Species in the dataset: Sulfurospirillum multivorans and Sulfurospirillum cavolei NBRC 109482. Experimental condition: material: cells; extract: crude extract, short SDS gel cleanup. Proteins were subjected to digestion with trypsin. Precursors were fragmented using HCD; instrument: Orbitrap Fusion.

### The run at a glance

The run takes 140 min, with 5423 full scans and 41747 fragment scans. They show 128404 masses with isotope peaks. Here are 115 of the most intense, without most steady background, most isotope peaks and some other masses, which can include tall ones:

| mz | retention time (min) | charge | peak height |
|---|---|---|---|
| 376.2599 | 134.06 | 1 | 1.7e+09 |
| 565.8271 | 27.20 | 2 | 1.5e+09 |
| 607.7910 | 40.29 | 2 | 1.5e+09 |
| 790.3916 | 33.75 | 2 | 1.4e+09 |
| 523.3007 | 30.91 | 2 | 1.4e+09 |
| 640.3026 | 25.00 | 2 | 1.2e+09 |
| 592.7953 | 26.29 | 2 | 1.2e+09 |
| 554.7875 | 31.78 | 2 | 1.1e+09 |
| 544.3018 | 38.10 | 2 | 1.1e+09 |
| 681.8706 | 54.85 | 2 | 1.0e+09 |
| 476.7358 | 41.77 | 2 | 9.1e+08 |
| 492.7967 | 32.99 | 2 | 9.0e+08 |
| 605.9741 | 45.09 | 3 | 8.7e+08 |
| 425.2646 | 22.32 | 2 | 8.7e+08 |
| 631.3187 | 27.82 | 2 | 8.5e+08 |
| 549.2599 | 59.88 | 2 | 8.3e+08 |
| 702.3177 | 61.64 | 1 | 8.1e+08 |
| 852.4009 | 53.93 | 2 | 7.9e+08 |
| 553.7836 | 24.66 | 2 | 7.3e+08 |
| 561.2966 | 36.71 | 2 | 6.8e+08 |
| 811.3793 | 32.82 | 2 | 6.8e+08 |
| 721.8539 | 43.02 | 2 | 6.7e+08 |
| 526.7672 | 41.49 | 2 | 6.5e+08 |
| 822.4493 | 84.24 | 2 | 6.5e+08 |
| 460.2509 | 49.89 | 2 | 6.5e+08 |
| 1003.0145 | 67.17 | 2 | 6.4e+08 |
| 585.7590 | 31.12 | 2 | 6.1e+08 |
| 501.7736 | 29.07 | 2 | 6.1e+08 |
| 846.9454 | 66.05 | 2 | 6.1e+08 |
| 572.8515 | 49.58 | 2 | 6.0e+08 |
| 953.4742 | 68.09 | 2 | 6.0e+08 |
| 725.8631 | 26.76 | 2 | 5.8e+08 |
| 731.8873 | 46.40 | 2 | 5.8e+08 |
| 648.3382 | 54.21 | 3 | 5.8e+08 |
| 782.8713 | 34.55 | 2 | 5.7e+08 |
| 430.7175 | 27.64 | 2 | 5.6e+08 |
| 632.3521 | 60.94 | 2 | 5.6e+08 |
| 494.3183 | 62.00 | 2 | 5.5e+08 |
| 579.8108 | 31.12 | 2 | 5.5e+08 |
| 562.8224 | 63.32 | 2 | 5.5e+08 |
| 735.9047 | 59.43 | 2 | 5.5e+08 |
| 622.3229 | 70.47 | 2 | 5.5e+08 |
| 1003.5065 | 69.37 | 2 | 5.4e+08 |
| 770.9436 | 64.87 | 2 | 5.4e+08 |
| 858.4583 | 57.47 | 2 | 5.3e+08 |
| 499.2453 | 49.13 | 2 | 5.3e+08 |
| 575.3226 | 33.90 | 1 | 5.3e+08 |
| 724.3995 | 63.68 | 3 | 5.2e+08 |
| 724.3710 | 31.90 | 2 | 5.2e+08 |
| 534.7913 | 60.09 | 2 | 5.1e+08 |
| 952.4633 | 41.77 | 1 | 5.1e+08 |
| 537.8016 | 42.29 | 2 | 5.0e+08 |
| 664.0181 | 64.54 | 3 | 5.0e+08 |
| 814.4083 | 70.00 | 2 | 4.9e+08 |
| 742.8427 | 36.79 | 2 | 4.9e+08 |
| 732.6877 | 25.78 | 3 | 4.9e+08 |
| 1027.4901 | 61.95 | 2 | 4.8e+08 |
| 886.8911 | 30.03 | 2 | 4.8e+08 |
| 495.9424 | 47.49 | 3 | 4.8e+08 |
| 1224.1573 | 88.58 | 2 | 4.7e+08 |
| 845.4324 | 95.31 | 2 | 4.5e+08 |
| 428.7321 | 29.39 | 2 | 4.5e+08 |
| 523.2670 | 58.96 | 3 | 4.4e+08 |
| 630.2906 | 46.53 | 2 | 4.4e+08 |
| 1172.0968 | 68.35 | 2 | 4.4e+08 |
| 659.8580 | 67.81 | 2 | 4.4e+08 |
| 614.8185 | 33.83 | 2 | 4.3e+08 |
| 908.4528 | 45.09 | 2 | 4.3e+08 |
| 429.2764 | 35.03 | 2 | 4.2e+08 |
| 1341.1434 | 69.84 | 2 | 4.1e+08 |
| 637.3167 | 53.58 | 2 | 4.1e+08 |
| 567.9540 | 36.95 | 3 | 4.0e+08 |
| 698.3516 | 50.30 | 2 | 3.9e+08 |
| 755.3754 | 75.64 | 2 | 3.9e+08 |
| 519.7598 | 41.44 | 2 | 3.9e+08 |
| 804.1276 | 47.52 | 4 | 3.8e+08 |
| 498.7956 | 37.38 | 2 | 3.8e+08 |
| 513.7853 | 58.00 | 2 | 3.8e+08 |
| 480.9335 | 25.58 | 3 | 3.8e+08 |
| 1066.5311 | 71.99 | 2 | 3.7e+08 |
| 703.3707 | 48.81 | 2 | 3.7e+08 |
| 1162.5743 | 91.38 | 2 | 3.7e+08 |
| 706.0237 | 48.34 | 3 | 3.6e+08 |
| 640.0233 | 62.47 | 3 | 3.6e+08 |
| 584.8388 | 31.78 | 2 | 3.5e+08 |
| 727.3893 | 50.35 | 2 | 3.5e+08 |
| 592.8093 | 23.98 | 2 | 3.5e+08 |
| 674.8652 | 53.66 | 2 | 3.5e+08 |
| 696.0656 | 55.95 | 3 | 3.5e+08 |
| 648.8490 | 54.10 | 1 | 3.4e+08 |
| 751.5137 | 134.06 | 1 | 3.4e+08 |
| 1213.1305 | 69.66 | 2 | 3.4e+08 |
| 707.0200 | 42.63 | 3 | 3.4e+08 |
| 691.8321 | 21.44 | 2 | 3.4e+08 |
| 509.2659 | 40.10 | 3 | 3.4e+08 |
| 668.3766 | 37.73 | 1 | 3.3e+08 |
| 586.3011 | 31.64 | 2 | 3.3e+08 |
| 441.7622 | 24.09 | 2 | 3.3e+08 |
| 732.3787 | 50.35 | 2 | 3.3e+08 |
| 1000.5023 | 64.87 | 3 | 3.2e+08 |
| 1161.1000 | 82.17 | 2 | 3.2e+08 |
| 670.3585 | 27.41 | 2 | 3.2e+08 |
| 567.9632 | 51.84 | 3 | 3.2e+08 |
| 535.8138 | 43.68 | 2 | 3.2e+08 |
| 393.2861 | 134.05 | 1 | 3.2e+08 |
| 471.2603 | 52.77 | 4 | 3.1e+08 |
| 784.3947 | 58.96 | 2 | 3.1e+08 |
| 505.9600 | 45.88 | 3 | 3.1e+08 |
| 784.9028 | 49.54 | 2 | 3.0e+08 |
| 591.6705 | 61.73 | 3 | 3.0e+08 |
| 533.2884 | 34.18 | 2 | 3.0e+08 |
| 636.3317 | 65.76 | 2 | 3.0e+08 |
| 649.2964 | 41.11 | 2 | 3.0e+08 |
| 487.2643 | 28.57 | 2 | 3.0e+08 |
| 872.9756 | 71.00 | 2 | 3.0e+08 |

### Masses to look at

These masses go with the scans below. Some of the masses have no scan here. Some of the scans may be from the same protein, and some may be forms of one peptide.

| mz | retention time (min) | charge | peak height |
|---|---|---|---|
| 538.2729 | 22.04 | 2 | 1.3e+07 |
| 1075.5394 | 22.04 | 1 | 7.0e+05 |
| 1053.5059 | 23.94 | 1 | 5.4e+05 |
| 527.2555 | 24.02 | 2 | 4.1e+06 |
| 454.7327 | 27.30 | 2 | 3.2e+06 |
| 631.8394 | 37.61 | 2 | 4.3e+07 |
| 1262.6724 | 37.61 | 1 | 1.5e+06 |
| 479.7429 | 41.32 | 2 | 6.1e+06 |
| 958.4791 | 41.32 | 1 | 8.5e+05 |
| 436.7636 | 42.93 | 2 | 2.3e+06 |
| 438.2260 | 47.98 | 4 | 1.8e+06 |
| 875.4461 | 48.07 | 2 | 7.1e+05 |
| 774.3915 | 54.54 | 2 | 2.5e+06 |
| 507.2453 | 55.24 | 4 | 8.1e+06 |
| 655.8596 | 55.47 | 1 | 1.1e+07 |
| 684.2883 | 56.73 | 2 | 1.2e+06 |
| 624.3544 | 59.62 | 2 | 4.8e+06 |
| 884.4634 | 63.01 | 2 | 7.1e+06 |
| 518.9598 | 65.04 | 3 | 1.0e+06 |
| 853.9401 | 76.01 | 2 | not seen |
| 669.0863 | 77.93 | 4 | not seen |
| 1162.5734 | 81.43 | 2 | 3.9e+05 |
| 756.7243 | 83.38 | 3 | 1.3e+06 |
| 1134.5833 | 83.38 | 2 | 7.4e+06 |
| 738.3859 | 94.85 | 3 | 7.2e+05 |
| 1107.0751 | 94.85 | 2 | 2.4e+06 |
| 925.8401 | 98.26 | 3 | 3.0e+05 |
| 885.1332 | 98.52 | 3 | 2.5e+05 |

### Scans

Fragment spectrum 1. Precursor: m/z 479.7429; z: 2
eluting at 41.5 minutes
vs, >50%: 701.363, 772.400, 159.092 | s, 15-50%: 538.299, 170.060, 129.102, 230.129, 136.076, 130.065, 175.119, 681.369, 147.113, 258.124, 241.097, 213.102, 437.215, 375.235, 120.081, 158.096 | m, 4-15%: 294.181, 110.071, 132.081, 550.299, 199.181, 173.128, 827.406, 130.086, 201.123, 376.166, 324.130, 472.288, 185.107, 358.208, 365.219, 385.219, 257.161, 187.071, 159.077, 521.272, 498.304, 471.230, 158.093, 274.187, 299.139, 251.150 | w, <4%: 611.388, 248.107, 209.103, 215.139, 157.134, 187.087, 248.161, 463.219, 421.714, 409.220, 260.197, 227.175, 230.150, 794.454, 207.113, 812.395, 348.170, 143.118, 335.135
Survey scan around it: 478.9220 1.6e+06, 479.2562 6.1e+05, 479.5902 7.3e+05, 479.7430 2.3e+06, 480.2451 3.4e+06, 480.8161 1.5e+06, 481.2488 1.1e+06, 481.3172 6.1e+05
Candidate: WAYYTVR
Conf.: 99%
Peaks accounted for: {"136.076": "Y immonium", "158.093": "y1-17", "159.092": "W immonium", "173.128": "int. TV-28", "175.119": "y1", "201.123": "int. TV", "230.129": "a2", "257.161": "y2-17", "258.124": "b2", "274.187": "y2", "358.208": "y3-17", "375.235": "y3", "471.230": "precursor-17^2", "521.272": "y4-17", "538.299": "y4", "701.363": "y5", "772.400": "y6"}

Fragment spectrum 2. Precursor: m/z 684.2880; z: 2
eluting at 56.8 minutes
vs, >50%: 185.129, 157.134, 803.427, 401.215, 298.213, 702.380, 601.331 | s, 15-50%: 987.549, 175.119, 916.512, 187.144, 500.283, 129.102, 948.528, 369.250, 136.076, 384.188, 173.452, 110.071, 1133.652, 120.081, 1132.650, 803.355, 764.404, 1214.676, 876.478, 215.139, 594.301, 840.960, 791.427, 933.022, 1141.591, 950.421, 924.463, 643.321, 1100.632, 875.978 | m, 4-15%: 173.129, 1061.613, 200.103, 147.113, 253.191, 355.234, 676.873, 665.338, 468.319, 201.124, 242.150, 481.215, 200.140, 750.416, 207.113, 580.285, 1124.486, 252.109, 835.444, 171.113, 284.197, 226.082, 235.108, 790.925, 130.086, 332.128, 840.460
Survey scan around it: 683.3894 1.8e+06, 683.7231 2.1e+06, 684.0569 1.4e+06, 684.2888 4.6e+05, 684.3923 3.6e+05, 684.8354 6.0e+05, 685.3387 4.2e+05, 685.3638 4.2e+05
Candidate: ENSSFC[Carbamidomethyl]SFFSR
Conf.: 90%
Peaks accounted for: {"120.081": "F immonium", "175.119": "y1", "226.082": "b2-18", "643.321": "y5", "803.355": "y6", "950.421": "y7", "1124.486": "y9"}

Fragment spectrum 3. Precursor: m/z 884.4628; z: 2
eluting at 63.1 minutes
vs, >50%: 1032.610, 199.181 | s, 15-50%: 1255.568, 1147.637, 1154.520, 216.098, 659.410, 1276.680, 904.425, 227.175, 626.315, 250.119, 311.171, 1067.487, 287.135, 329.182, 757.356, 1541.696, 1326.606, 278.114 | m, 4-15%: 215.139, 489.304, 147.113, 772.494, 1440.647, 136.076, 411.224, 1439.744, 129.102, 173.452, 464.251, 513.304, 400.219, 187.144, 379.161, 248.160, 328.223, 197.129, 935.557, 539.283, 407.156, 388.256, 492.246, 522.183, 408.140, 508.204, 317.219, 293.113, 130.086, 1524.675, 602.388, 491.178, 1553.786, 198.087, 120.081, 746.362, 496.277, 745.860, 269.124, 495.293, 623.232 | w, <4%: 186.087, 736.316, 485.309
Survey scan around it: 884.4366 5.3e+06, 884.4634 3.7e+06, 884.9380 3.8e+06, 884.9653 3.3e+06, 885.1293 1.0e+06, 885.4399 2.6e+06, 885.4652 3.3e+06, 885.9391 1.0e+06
Candidate: ITNYEDPYLGLTAGIK
Conf.: 99%
Peaks accounted for: {"129.102": "y1-18", "130.086": "y1-17", "136.076": "Y immonium", "147.113": "y1", "187.144": "a2", "197.129": "b2-18", "215.139": "b2", "311.171": "b3-18", "317.219": "y3", "329.182": "b3", "379.161": "int. TNY", "388.256": "y4", "407.156": "int. NYE", "408.140": "int. YED", "464.251": "a4", "489.304": "y5", "492.246": "b4", "508.204": "int. TNYE", "522.183": "int. NYED", "602.388": "y6", "659.410": "y7", "736.316": "b6", "772.494": "y8", "935.557": "y9", "1032.610": "y10", "1147.637": "y11", "1276.680": "y12", "1439.744": "y13", "1553.786": "y14"}
Probable second peptide in the scan: LITNATSYFMSQYTK [z=2] - b2 227.175, y2 248.160, b3 328.223, y3 411.224, b5 513.304, y4 539.283, y5 626.315, y6 757.356, y7 904.425, y8 1067.487, y9 1154.520, y10 1255.568, y11 1326.606, y12 1440.647, y13 1541.696

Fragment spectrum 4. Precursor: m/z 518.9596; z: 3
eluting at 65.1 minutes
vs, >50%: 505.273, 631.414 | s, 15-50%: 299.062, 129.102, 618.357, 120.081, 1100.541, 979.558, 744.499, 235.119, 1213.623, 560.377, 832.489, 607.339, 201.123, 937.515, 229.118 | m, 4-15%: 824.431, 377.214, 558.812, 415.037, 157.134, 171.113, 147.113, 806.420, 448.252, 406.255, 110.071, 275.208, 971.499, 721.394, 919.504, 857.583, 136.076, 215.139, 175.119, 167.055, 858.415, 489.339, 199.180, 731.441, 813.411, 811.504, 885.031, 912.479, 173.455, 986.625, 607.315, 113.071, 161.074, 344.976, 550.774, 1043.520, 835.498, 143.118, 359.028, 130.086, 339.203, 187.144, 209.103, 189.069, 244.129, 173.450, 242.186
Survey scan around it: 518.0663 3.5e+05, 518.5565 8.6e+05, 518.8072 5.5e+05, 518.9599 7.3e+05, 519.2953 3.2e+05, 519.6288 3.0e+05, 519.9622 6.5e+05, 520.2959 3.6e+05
Candidate: IDLPHFTLIGATTR
Conf.: 99%
Peaks accounted for: {"110.071": "H immonium", "120.081": "F immonium", "175.119": "y1", "187.144": "int. TL-28", "201.123": "a2", "215.139": "int. TL", "229.118": "b2", "235.119": "int. PH", "377.214": "y3", "448.252": "y4", "505.273": "y5", "558.812": "y10^2", "607.339": "y11^2", "618.357": "y6", "721.394": "y13^2", "731.441": "y7", "806.420": "b7-18", "824.431": "b7", "832.489": "y8", "919.504": "b8-18", "937.515": "b8", "979.558": "y9"}
Probable second peptide in the scan: IGMVSRPETIEIIAATLKK [z=4] - y1 147.113, b2 171.113, y2 275.208, y4 489.339, y5 560.377, y6 631.414, y7 744.499, y8 857.583, b9 971.499, y9 986.625, b11 1213.623

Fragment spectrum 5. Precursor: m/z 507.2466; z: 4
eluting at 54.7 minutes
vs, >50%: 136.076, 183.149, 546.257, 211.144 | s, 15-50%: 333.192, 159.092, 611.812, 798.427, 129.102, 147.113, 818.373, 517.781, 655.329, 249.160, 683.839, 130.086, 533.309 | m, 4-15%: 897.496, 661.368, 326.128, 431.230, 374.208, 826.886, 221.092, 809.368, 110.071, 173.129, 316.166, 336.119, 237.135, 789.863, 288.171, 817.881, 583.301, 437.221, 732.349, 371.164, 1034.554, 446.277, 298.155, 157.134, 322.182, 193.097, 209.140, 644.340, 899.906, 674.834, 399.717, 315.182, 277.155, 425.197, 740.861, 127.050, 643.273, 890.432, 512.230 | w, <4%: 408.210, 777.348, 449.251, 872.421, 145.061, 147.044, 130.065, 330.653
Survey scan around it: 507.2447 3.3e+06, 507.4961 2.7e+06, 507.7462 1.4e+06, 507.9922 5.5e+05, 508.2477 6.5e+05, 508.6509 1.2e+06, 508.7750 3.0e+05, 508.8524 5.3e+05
Candidate: no peptide assigned

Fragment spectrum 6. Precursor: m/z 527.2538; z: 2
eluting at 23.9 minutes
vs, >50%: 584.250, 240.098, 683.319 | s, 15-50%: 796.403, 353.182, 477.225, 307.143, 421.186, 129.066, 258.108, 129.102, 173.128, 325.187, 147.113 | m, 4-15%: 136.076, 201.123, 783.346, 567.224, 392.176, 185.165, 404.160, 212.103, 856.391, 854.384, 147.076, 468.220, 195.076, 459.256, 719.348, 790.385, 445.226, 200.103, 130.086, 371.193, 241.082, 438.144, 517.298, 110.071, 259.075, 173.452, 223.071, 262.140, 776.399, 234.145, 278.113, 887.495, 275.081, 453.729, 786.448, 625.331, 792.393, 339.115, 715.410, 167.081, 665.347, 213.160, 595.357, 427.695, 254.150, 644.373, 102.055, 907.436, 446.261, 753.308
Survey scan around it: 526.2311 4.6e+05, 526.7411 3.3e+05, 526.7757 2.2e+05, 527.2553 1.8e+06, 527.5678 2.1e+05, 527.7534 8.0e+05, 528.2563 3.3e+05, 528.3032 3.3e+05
Candidate: EQLVYNC[Carbamidomethyl]K
Conf.: 99%
Peaks accounted for: {"102.055": "a1", "129.102": "y1-18", "130.086": "y1-17", "136.076": "Y immonium", "147.113": "y1", "185.165": "int. LV-28", "213.160": "int. LV", "240.098": "b2-18", "241.082": "b2-17", "258.108": "b2", "275.081": "int. NC[Carbamidomethyl]", "278.113": "int. YN", "307.143": "y2", "353.182": "b3-18", "371.193": "b3", "404.160": "y3-17", "421.186": "y3", "438.144": "int. YNC[Carbamidomethyl]", "567.224": "y4-17", "584.250": "y4", "683.319": "y5", "796.403": "y6", "907.436": "y7-17"}

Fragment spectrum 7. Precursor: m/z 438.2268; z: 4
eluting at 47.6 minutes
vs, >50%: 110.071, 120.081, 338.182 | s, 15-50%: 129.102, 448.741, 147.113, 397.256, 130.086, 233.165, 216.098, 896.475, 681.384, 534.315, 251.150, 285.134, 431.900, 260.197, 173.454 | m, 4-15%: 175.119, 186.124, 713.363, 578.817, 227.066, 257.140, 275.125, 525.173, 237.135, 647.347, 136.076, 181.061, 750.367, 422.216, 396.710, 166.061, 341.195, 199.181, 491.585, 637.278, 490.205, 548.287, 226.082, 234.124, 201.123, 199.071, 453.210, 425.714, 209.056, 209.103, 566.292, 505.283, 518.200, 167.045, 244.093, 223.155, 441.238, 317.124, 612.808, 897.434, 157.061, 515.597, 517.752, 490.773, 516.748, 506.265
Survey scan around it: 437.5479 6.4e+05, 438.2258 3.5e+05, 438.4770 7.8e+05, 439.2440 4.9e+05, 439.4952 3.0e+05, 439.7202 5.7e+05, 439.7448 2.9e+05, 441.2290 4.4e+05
Candidate: NENVHFISQFHHLK
Conf.: 99%
Peaks accounted for: {"110.071": "H immonium", "120.081": "F immonium", "129.102": "y1-18", "130.086": "y1-17", "147.113": "y1", "201.123": "int. IS", "216.098": "a2", "223.155": "int. HL-28", "226.082": "b2-18", "227.066": "b2-17", "237.135": "int. VH", "244.093": "b2", "251.150": "int. HL", "257.140": "int. HF-28", "260.197": "y2", "275.125": "int. HH", "285.134": "int. HF", "341.195": "y5^2", "396.710": "y6-17^2", "397.256": "y3", "431.900": "y10^3", "448.741": "y7^2", "505.283": "y8^2", "534.315": "y4", "578.817": "y9^2", "647.347": "y10^2", "681.384": "y5", "896.475": "y7"}

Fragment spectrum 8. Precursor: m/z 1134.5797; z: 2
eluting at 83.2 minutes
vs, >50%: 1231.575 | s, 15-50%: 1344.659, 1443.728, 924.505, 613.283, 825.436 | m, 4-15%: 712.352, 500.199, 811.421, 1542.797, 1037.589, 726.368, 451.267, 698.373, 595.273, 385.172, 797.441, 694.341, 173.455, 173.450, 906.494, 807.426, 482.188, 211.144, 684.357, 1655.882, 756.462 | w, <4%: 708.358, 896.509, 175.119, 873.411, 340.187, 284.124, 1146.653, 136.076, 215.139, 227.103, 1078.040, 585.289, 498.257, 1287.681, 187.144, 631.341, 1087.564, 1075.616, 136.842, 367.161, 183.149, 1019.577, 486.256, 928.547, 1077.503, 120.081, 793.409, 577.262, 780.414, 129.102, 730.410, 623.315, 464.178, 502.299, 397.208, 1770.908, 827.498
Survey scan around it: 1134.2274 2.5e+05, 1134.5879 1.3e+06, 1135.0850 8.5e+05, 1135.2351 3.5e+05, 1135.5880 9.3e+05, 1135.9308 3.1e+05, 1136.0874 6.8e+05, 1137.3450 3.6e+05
Candidate: LPEGTDLVVLPGGFSYGDYLR
Conf.: 99%
Peaks accounted for: {"120.081": "F immonium", "136.076": "Y immonium", "175.119": "y1", "183.149": "a2", "211.144": "b2", "227.103": "int. PE", "284.124": "int. PEG", "340.187": "b3", "385.172": "int. PEGT", "397.208": "b4", "451.267": "y3", "498.257": "b5", "500.199": "int. PEGTD", "585.289": "a6", "595.273": "b6-18", "613.283": "b6", "623.315": "y5", "698.373": "a7", "708.358": "b7-18", "726.368": "b7", "797.441": "a8", "807.426": "b8-18", "825.436": "b8", "873.411": "y7", "896.509": "a9", "906.494": "b9-18", "924.505": "b9", "1019.577": "b10-18", "1037.589": "b10", "1077.503": "y9", "1078.040": "y20^2", "1231.575": "y11", "1344.659": "y12", "1443.728": "y13", "1542.797": "y14", "1655.882": "y15", "1770.908": "y16"}

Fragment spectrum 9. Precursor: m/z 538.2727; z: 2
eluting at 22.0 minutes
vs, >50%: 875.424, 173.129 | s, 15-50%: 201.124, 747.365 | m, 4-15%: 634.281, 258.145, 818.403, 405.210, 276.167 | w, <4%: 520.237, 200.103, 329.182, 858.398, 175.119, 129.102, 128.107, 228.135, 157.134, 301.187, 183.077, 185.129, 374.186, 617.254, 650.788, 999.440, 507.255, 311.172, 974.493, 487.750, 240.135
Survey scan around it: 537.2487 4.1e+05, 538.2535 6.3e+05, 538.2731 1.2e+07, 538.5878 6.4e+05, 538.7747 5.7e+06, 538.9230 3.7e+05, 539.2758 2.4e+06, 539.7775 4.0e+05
Candidate: TVGALNDETR
Conf.: 99%
Peaks accounted for: {"157.134": "int. AL-28", "173.129": "a2", "175.119": "y1", "185.129": "int. AL", "201.124": "b2", "228.135": "int. LN", "240.135": "b3-18", "258.145": "b3", "276.167": "y2", "301.187": "a4", "311.172": "b4-18", "329.182": "b4", "374.186": "y6^2", "405.210": "y3", "487.750": "y9^2", "520.237": "y4", "617.254": "y5-17", "634.281": "y5", "747.365": "y6", "818.403": "y7", "858.398": "y8-17", "875.424": "y8", "974.493": "y9"}

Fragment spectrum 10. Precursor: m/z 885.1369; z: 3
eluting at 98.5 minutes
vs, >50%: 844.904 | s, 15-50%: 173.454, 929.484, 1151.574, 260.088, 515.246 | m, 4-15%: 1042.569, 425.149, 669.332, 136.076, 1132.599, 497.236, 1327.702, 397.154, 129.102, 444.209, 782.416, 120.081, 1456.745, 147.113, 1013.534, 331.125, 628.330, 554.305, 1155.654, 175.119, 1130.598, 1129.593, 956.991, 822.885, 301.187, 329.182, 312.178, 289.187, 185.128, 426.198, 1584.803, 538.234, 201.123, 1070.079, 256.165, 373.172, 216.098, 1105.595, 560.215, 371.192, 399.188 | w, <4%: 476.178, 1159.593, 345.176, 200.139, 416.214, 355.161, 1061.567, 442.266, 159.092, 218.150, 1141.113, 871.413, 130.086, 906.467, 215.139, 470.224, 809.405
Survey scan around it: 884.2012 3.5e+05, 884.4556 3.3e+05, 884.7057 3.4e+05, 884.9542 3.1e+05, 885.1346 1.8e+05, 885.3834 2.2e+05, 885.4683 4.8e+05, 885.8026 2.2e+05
Candidate: SGDLAAILTNLQEGDILFIDEIHR
Conf.: 99%
Peaks accounted for: {"120.081": "F immonium", "175.119": "y1", "185.128": "int. LA", "215.139": "int. LT", "216.098": "int. TN", "256.165": "int. LAA", "260.088": "b3", "312.178": "y2", "329.182": "int. LTN", "345.176": "a4", "355.161": "b4-18", "371.192": "int. LQE", "373.172": "b4", "416.214": "a5", "426.198": "b5-18", "442.266": "int. ILTN", "444.209": "b5", "497.236": "b6-18", "515.246": "b6", "554.305": "y4", "628.330": "b7", "669.332": "y5", "782.416": "y6", "906.467": "y15^2", "929.484": "y7", "956.991": "y16^2", "1013.534": "y17^2", "1042.569": "y8", "1061.567": "y18-17^2", "1070.079": "y18^2", "1105.595": "y19^2", "1132.599": "y20-17^2", "1141.113": "y20^2", "1155.654": "y9", "1327.702": "y11", "1456.745": "y12", "1584.803": "y13"}

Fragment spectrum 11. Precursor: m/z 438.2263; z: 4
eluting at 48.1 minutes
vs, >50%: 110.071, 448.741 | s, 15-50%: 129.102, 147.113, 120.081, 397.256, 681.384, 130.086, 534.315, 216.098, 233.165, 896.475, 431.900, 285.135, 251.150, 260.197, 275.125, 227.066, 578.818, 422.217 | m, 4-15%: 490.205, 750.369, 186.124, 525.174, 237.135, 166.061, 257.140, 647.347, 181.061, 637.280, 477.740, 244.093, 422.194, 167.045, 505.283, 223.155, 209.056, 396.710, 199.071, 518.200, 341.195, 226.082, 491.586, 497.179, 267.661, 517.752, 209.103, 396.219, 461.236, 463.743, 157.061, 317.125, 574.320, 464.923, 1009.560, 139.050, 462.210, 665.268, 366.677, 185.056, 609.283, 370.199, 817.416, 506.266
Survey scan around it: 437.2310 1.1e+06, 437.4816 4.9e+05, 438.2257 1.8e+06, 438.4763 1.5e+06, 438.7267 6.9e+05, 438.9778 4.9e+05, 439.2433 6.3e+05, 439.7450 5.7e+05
The same precursor as scan 7 and at about the same time. The peaks in common include that scan's y5, y5^2, y7, y7^2, y8^2, y9^2, y10^2 and y10^3.
Candidate: NENVHFISQFHHLK
Conf.: 99%
Peaks accounted for: {"110.071": "H immonium", "120.081": "F immonium", "129.102": "y1-18", "130.086": "y1-17", "147.113": "y1", "216.098": "a2", "223.155": "int. HL-28", "226.082": "b2-18", "227.066": "b2-17", "237.135": "int. VH", "244.093": "b2", "251.150": "int. HL", "257.140": "int. HF-28", "260.197": "y2", "267.661": "y4^2", "275.125": "int. HH", "285.135": "int. HF", "341.195": "y5^2", "396.710": "y6-17^2", "397.256": "y3", "422.194": "int. FHH", "431.900": "y10^3", "448.741": "y7^2", "464.923": "y11^3", "505.283": "y8^2", "534.315": "y4", "578.818": "y9^2", "647.347": "y10^2", "681.384": "y5", "896.475": "y7", "1009.560": "y8"}

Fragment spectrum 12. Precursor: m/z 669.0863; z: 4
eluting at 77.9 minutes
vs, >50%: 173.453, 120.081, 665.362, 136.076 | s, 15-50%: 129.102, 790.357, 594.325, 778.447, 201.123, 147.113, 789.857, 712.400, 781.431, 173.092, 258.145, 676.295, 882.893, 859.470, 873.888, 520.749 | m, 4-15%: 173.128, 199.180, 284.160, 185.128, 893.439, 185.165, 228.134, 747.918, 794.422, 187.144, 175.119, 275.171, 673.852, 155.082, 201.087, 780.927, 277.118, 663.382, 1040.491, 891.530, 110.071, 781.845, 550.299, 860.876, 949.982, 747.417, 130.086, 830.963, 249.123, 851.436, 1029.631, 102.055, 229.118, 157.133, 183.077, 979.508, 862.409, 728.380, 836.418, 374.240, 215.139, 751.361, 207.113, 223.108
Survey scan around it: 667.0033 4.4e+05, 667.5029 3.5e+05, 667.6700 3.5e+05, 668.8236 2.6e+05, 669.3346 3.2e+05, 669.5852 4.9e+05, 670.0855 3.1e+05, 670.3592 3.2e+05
Candidate: unknown

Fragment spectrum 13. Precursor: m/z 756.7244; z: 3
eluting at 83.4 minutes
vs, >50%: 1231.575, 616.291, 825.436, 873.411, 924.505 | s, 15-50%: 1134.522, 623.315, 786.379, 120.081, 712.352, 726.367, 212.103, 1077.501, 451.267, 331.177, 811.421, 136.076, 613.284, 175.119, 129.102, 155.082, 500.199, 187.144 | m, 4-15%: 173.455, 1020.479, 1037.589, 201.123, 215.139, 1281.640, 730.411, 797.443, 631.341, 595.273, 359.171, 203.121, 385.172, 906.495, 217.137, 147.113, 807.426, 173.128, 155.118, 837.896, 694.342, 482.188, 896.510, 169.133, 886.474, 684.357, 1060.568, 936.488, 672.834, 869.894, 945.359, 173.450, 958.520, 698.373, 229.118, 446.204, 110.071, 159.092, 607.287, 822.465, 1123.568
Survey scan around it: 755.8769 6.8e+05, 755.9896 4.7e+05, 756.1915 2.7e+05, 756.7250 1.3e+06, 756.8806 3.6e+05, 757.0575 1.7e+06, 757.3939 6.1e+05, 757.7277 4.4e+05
Same neutral mass as scan 8, at another charge and at about the same time. Recurring here: scan 8's b9, b10, y1, y3, y5, y7, y9 and y11.
Candidate: LPEGTDLVVLPGGFSYGDYLR
Conf.: 99%
Peaks accounted for: {"120.081": "F immonium", "136.076": "Y immonium", "155.082": "int. PG", "175.119": "y1", "201.123": "int. DL-28", "212.103": "int. PGG", "229.118": "int. DL", "359.171": "int. PGGF", "385.172": "int. PEGT", "446.204": "int. PGGFS", "451.267": "y3", "500.199": "int. PEGTD", "595.273": "b6-18", "607.287": "y11-18^2", "613.284": "b6", "616.291": "y11^2", "623.315": "y5", "672.834": "y12^2", "698.373": "a7", "726.367": "b7", "786.379": "y6", "797.443": "a8", "807.426": "b8-18", "825.436": "b8", "873.411": "y7", "896.510": "a9", "906.495": "b9-18", "924.505": "b9", "936.488": "y17^2", "1020.479": "y8", "1037.589": "b10", "1077.501": "y9", "1134.522": "y10", "1231.575": "y11"}

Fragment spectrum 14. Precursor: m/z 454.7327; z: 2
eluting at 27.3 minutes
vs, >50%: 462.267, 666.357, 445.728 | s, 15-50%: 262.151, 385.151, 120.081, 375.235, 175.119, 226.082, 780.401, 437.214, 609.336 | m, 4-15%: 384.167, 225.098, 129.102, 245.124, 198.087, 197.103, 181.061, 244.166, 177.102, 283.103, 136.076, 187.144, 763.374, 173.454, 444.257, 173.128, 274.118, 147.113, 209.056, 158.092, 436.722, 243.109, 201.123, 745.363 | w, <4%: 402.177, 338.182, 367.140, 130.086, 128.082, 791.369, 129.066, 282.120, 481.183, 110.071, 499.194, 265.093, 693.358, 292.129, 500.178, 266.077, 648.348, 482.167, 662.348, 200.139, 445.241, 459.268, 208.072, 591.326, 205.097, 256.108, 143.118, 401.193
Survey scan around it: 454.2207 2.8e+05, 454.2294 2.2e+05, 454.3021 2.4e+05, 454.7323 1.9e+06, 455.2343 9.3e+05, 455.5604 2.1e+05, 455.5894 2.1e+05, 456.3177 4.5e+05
Candidate: QNGFSISR
Conf.: 99%
Peaks accounted for: {"120.081": "F immonium", "158.092": "y1-17", "173.128": "int. SI-28", "175.119": "y1", "177.102": "int. GF-28", "201.123": "int. SI", "205.097": "int. GF", "225.098": "b2-18", "226.082": "b2-17", "243.109": "b2", "245.124": "y2-17", "262.151": "y2", "274.118": "int. GFS-18", "282.120": "b3-18", "283.103": "b3-17", "292.129": "int. GFS", "375.235": "y3", "444.257": "y4-18", "445.241": "y4-17", "445.728": "precursor-18^2", "462.267": "y4", "591.326": "y5-18", "609.336": "y5", "648.348": "y6-18", "666.357": "y6", "763.374": "y7-17", "780.401": "y7"}

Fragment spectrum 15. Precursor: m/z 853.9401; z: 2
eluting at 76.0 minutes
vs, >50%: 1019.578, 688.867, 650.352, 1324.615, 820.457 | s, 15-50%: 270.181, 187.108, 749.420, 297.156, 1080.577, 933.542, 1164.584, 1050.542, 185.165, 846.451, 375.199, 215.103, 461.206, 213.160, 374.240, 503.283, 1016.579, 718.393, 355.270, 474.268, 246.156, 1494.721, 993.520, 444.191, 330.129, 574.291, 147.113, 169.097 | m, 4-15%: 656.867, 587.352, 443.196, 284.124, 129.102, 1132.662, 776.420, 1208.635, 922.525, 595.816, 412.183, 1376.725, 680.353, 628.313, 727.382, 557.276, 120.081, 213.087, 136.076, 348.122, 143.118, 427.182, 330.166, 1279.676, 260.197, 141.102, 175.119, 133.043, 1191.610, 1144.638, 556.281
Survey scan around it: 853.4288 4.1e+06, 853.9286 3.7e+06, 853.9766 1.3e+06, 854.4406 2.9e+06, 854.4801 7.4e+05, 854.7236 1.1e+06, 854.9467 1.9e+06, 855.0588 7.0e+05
Candidate: VLGIC[Carbamidomethyl]NGFQMLVEAR
Conf.: 99%
Peaks accounted for: {"120.081": "F immonium", "133.043": "C(cam) immonium", "175.119": "y1", "185.165": "a2", "213.160": "b2", "246.156": "y2", "270.181": "b3", "375.199": "y3", "474.268": "y4", "587.352": "y5", "718.393": "y6", "846.451": "y7", "993.520": "y8", "1050.542": "y9", "1164.584": "y10", "1324.615": "y11", "1494.721": "y13"}
Probable second peptide in the scan: DVDPAQM[Oxidation]LAVFENLK [z=2] - y1 147.113, b2 215.103, y2 260.197, b3 330.129, y3 374.240, b4 427.182, y4 503.283, y5 650.352, y6 749.420, y7 820.457, y8 933.542, y9 1080.577, y10 1208.635, y11 1279.676, y12 1376.725

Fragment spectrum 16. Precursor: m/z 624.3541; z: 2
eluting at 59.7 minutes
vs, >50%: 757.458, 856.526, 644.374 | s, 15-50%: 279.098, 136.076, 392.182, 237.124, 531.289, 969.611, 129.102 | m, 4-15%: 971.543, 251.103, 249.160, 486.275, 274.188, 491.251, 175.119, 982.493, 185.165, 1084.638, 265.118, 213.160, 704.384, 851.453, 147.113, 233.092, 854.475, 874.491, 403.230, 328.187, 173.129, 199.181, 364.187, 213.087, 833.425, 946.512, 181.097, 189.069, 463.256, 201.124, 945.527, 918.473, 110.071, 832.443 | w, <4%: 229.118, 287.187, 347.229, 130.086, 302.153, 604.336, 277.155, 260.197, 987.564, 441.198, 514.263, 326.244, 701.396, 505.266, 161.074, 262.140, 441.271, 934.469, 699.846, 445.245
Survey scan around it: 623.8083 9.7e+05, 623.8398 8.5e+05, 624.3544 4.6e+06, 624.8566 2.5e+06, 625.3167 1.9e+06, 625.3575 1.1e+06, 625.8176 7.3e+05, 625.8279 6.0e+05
Candidate: YDIPIIISSAR
Conf.: 90%
Peaks accounted for: {"136.076": "Y immonium", "175.119": "y1", "251.103": "a2", "279.098": "b2", "364.187": "a3", "392.182": "b3", "856.526": "y8", "969.611": "y9", "1084.638": "y10"}

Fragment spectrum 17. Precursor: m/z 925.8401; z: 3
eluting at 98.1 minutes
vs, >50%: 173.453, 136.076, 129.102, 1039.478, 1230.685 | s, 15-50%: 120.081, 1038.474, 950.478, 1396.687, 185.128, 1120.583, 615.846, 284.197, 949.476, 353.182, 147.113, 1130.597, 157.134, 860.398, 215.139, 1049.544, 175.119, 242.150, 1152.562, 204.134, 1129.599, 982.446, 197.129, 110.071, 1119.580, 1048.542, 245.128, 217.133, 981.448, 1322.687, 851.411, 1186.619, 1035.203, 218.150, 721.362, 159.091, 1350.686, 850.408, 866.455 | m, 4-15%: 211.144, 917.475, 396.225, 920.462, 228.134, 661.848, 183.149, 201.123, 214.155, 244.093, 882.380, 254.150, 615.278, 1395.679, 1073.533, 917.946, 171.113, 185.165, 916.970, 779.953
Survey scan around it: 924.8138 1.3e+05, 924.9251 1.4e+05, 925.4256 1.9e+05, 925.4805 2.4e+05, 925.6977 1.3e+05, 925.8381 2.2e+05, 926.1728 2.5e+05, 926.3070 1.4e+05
Candidate: no reliable match

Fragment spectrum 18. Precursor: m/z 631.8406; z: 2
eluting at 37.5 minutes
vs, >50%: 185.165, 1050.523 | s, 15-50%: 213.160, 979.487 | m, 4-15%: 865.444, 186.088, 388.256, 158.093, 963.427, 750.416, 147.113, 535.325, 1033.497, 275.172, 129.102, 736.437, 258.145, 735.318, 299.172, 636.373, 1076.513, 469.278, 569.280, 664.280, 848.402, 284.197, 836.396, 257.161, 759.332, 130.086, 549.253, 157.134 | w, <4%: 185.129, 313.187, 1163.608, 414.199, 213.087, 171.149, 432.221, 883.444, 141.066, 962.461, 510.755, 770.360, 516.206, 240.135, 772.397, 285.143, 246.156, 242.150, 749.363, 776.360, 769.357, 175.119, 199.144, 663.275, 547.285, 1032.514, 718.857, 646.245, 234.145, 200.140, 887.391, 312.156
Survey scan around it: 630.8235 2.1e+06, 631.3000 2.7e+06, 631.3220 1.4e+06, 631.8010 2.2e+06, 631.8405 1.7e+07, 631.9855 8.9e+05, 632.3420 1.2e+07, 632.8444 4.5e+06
Candidate: VIANDNTFLQK
Conf.: 99%
Peaks accounted for: {"129.102": "y1-18", "130.086": "y1-17", "147.113": "y1", "157.134": "int. IA-28", "185.129": "int. IA", "185.165": "a2", "213.160": "b2", "242.150": "int. LQ", "257.161": "y2-18", "258.145": "y2-17", "275.172": "y2", "284.197": "b3", "388.256": "y3", "535.325": "y4", "636.373": "y5", "750.416": "y6", "865.444": "y7", "962.461": "y8-17", "979.487": "y8", "1032.514": "y9-18", "1033.497": "y9-17", "1050.523": "y9", "1163.608": "y10"}
Probable second peptide in the scan: NALDLADADESK [z=2] - b2 186.088, y2 234.145, b3 299.172, b4 414.199, y5 549.253, y6 664.280, y7 735.318, y8 848.402, y9 963.427, y10 1076.513

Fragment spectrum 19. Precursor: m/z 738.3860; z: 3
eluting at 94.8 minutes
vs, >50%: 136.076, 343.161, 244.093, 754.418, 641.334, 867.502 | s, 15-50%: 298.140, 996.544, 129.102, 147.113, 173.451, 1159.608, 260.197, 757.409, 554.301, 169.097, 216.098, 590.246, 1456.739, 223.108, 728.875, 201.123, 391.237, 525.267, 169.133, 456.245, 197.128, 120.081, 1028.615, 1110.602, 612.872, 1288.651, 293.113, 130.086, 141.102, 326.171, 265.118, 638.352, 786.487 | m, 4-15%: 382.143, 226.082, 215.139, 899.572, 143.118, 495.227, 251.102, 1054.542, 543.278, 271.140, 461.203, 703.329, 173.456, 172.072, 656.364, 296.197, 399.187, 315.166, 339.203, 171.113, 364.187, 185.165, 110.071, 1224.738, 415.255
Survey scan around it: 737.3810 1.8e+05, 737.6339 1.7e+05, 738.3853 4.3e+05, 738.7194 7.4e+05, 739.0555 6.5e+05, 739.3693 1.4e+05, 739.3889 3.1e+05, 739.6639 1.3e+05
Candidate: NEVLSLTPAEYEILSYMIK
Conf.: 99%
Peaks accounted for: {"129.102": "y1-18", "130.086": "y1-17", "136.076": "Y immonium", "141.102": "int. PA-28", "147.113": "y1", "169.097": "int. PA", "197.128": "int. LT-18", "201.123": "int. LS", "215.139": "int. LT", "216.098": "a2", "223.108": "int. SY-28", "226.082": "b2-18", "244.093": "b2", "251.102": "int. SY", "260.197": "y2", "265.118": "int. EY-28", "293.113": "int. EY", "298.140": "int. PAE", "315.166": "a3", "343.161": "b3", "364.187": "int. LSY", "382.143": "int. SYM", "391.237": "y3", "399.187": "int. TPAE", "415.255": "int. LSLT", "456.245": "b4", "461.203": "int. PAEY", "495.227": "int. LSYM", "525.267": "b5-18", "543.278": "b5", "554.301": "y4", "590.246": "int. PAEYE", "638.352": "b6-18", "641.334": "y5", "656.364": "b6", "703.329": "int. PAEYEI", "728.875": "y12^2", "754.418": "y6", "757.409": "b7", "867.502": "y7", "996.544": "y8", "1054.542": "b10", "1159.608": "y9", "1288.651": "y10", "1456.739": "y12"}

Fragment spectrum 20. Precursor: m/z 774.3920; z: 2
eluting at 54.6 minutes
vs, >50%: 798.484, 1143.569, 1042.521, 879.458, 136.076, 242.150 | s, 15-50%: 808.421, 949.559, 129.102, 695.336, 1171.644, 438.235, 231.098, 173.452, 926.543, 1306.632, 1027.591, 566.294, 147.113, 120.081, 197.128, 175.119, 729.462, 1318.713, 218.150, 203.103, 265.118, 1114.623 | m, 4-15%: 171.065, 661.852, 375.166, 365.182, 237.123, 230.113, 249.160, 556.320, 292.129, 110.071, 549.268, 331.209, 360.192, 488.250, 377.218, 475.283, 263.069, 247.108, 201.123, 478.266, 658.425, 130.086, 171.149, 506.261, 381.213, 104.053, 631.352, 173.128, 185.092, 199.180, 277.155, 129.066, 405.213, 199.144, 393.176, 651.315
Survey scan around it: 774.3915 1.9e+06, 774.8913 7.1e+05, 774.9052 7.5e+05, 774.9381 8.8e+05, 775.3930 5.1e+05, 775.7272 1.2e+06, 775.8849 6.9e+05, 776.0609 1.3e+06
Candidate: GALYTYALEQGYAK
Conf.: 99%
Peaks accounted for: {"129.066": "b2", "129.102": "y1-18", "130.086": "y1-17", "136.076": "Y immonium", "147.113": "y1", "201.123": "y2-17", "218.150": "y2", "237.123": "int. YT-28", "242.150": "b3", "247.108": "int. YT-18", "249.160": "int. LY-28", "265.118": "int. YT", "277.155": "int. LY", "292.129": "int. GYA", "377.218": "a4", "381.213": "y3", "405.213": "b4", "438.235": "y4", "478.266": "a5", "488.250": "b5-18", "506.261": "b5", "549.268": "y5-17", "566.294": "y5", "651.315": "b6-18", "695.336": "y6", "808.421": "y7", "879.458": "y8", "1042.521": "y9", "1143.569": "y10", "1306.632": "y11"}

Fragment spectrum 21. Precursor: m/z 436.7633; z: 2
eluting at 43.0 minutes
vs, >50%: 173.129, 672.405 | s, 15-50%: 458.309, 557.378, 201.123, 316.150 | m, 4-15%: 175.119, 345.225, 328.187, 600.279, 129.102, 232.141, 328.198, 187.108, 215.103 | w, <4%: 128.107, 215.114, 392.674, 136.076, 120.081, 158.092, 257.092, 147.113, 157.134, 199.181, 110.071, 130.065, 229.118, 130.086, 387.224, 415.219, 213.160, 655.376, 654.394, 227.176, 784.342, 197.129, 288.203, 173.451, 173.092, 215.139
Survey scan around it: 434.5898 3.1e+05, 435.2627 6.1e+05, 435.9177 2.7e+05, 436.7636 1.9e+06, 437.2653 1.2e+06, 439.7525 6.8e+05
Candidate: SLDVIIGR
Conf.: 65%
Next best: SIDVIIGR, 30%
Peaks accounted for (best match): {"158.092": "y1-17", "173.129": "a2", "175.119": "y1", "187.108": "int. DV-28", "199.181": "int. II-28", "201.123": "b2", "213.160": "int. VI", "215.103": "int. DV", "215.114": "y2-17", "227.176": "int. II", "229.118": "int. LD", "232.141": "y2", "316.150": "b3", "328.187": "int. LDV", "328.198": "y3-17", "345.225": "y3", "387.224": "a4", "415.219": "b4", "458.309": "y4", "557.378": "y5", "654.394": "y6-18", "655.376": "y6-17", "672.405": "y6"}

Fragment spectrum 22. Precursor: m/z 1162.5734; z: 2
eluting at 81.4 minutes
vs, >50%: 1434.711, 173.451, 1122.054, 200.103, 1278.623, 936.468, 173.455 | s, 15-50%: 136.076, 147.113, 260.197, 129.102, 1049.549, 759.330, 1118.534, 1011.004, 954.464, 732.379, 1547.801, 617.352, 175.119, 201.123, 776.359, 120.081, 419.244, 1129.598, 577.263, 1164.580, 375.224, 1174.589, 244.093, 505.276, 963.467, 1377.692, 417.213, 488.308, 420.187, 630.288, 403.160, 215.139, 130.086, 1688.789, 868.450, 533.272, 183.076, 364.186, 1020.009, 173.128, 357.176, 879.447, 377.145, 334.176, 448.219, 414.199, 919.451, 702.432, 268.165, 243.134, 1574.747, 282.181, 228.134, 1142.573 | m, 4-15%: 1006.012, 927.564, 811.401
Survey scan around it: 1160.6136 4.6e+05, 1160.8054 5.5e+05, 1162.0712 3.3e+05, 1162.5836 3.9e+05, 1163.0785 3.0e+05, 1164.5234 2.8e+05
Candidate: AQYGLNELGVNDLGFDELDIK with an M+1 precursor
Conf.: 98%
Peaks accounted for: {"120.081": "F immonium", "129.102": "y1-18", "130.086": "y1-17", "136.076": "Y immonium", "147.113": "y1", "183.076": "b2-17", "200.103": "b2", "215.139": "int. EL-28", "228.134": "int. LN", "243.134": "int. EL", "244.093": "int. NE", "260.197": "y2", "334.176": "int. YGL", "357.176": "int. LNE", "375.224": "y3", "403.160": "b4-17", "414.199": "int. GLNE", "420.187": "b4", "448.219": "int. YGLN", "488.308": "y4", "505.276": "a5", "533.272": "b5", "617.352": "y5", "630.288": "b6-17", "732.379": "y6", "759.330": "b7-17", "776.359": "b7", "879.447": "y7", "936.468": "y8", "1049.549": "y9", "1164.580": "y10", "1278.623": "y11", "1377.692": "y12", "1434.711": "y13", "1547.801": "y14", "1574.747": "b15-17", "1688.789": "b16-18"}

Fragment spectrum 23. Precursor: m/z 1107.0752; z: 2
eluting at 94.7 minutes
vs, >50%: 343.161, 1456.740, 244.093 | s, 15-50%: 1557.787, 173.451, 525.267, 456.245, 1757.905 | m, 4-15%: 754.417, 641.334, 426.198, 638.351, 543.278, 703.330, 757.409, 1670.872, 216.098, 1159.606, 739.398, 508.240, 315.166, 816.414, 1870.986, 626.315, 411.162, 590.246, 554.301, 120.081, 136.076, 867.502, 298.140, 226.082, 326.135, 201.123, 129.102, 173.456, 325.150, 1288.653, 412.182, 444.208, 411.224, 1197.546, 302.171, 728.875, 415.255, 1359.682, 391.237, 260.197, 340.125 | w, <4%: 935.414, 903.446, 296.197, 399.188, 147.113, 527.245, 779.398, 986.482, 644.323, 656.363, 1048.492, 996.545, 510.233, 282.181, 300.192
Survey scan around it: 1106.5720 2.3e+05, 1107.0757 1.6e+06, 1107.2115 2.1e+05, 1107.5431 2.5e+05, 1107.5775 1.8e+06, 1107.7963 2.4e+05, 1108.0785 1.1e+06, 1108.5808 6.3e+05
Same neutral mass as scan 19, at another charge and at about the same time. Recurring here: scan 19's y5, y6, y7, y8, y9, y10, y12 and y12^2.
Candidate: NEVLSLTPAEYEILSYMIK
Conf.: 99%
Peaks accounted for: {"129.102": "y1-18", "136.076": "Y immonium", "147.113": "y1", "201.123": "int. LS", "216.098": "a2", "226.082": "b2-18", "244.093": "b2", "260.197": "y2", "282.181": "int. VLS-18", "298.140": "int. PAE", "300.192": "int. VLS", "302.171": "int. SLT", "315.166": "a3", "325.150": "b3-18", "326.135": "b3-17", "343.161": "b3", "391.237": "y3", "399.188": "int. TPAE", "415.255": "int. LSLT", "456.245": "b4", "525.267": "b5-18", "543.278": "b5", "554.301": "y4", "590.246": "int. PAEYE", "638.351": "b6-18", "641.334": "y5", "656.363": "b6", "703.330": "int. PAEYEI", "728.875": "y12^2", "739.398": "b7-18", "754.417": "y6", "757.409": "b7", "779.398": "y13^2", "867.502": "y7", "996.545": "y8", "1159.606": "y9", "1288.653": "y10", "1359.682": "y11", "1456.740": "y12", "1557.787": "y13", "1670.872": "y14", "1757.905": "y15", "1870.986": "y16"}

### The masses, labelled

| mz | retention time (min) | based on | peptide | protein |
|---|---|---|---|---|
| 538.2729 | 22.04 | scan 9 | TVGALNDETR | Transcriptional regulator, ArsR family (A0AA86AN87) |
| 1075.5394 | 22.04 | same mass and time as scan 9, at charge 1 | TVGALNDETR | Transcriptional regulator, ArsR family (A0AA86AN87) |
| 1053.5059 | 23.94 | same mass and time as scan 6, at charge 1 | EQLVYNC[Carbamidomethyl]K | Two-component system response regulator (A0AA86E1Q8) |
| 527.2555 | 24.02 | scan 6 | EQLVYNC[Carbamidomethyl]K | Two-component system response regulator (A0AA86E1Q8) |
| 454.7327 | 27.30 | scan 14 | QNGFSISR | Two-component system response regulator (A0AA86E1Q8) |
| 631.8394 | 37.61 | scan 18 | VIANDNTFLQK | purQ |
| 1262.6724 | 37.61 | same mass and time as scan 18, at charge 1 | VIANDNTFLQK | purQ |
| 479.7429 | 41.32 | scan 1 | WAYYTVR | Transcriptional regulator, ArsR family (A0AA86AN87) |
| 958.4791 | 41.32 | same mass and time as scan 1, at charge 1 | WAYYTVR | Transcriptional regulator, ArsR family (A0AA86AN87) |
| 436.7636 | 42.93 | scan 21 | SLDVIIGR (I or L uncertain) | Two-component system response regulator (A0AA86E1Q8) |
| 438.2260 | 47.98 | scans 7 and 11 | NENVHFISQFHHLK | purQ |
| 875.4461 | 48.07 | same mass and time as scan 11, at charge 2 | NENVHFISQFHHLK | purQ |
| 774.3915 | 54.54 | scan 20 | GALYTYALEQGYAK | ttcA |
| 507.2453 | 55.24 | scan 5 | unknown | - |
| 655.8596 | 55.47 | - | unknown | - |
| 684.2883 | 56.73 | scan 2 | ENSSFC[Carbamidomethyl]SFFSR | ttcA |
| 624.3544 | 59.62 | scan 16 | YDIPIIISSAR | Two-component system response regulator (A0AA86E1Q8) |
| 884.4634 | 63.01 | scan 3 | ITNYEDPYLGLTAGIK | Two-component system response regulator (A0AA86E1Q8) |
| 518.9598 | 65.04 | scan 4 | IDLPHFTLIGATTR | ruvB |
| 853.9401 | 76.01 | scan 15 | VLGIC[Carbamidomethyl]NGFQMLVEAR | purQ |
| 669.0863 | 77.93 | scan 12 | unknown | - |
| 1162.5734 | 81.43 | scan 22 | AQYGLNELGVNDLGFDELDIK with an M+1 precursor | ruvB |
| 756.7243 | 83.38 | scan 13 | LPEGTDLVVLPGGFSYGDYLR | purQ |
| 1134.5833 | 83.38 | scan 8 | LPEGTDLVVLPGGFSYGDYLR | purQ |
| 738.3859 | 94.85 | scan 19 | NEVLSLTPAEYEILSYMIK | Two-component system response regulator (A0AA86E1Q8) |
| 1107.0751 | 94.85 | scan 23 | NEVLSLTPAEYEILSYMIK | Two-component system response regulator (A0AA86E1Q8) |
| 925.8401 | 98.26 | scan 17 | unknown | - |
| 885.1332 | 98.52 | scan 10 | SGDLAAILTNLQEGDILFIDEIHR | ruvB |

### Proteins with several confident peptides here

- Scans 1 and 9: 2 peptides of Transcriptional regulator, ArsR family (SMUL_2161, A0AA86AN87). These scans cover residues 7-16 and 66-72 of its 106 residues.
- Scans 2 and 20: 2 peptides of tRNA(Cytosine32)-2-thiocytidine synthetase (ttcA, A0AA86ALZ4). These scans cover residues 102-112 and 116-129 of its 250 residues.
- Scans 3, 6, 14, 16, 19, 21 and 23: 6 peptides of Two-component system response regulator (SMUL_0743, A0AA86E1Q8). These scans cover residues 28-43, 70-80, 146-180 and 189-196 of its 223 residues.
- Scans 4, 10 and 22: 3 peptides of Holliday junction branch migration complex subunit RuvB (ruvB, A0AA86ALS4). These scans cover residues 91-114, 147-160 and 244-264 of its 340 residues.
- Scans 7, 8, 11, 13, 15 and 18: 4 peptides of Phosphoribosylformylglycinamidine synthase subunit PurQ (purQ, A0AA86AM70). These scans cover residues 38-58, 82-96 and 105-129 of its 223 residues.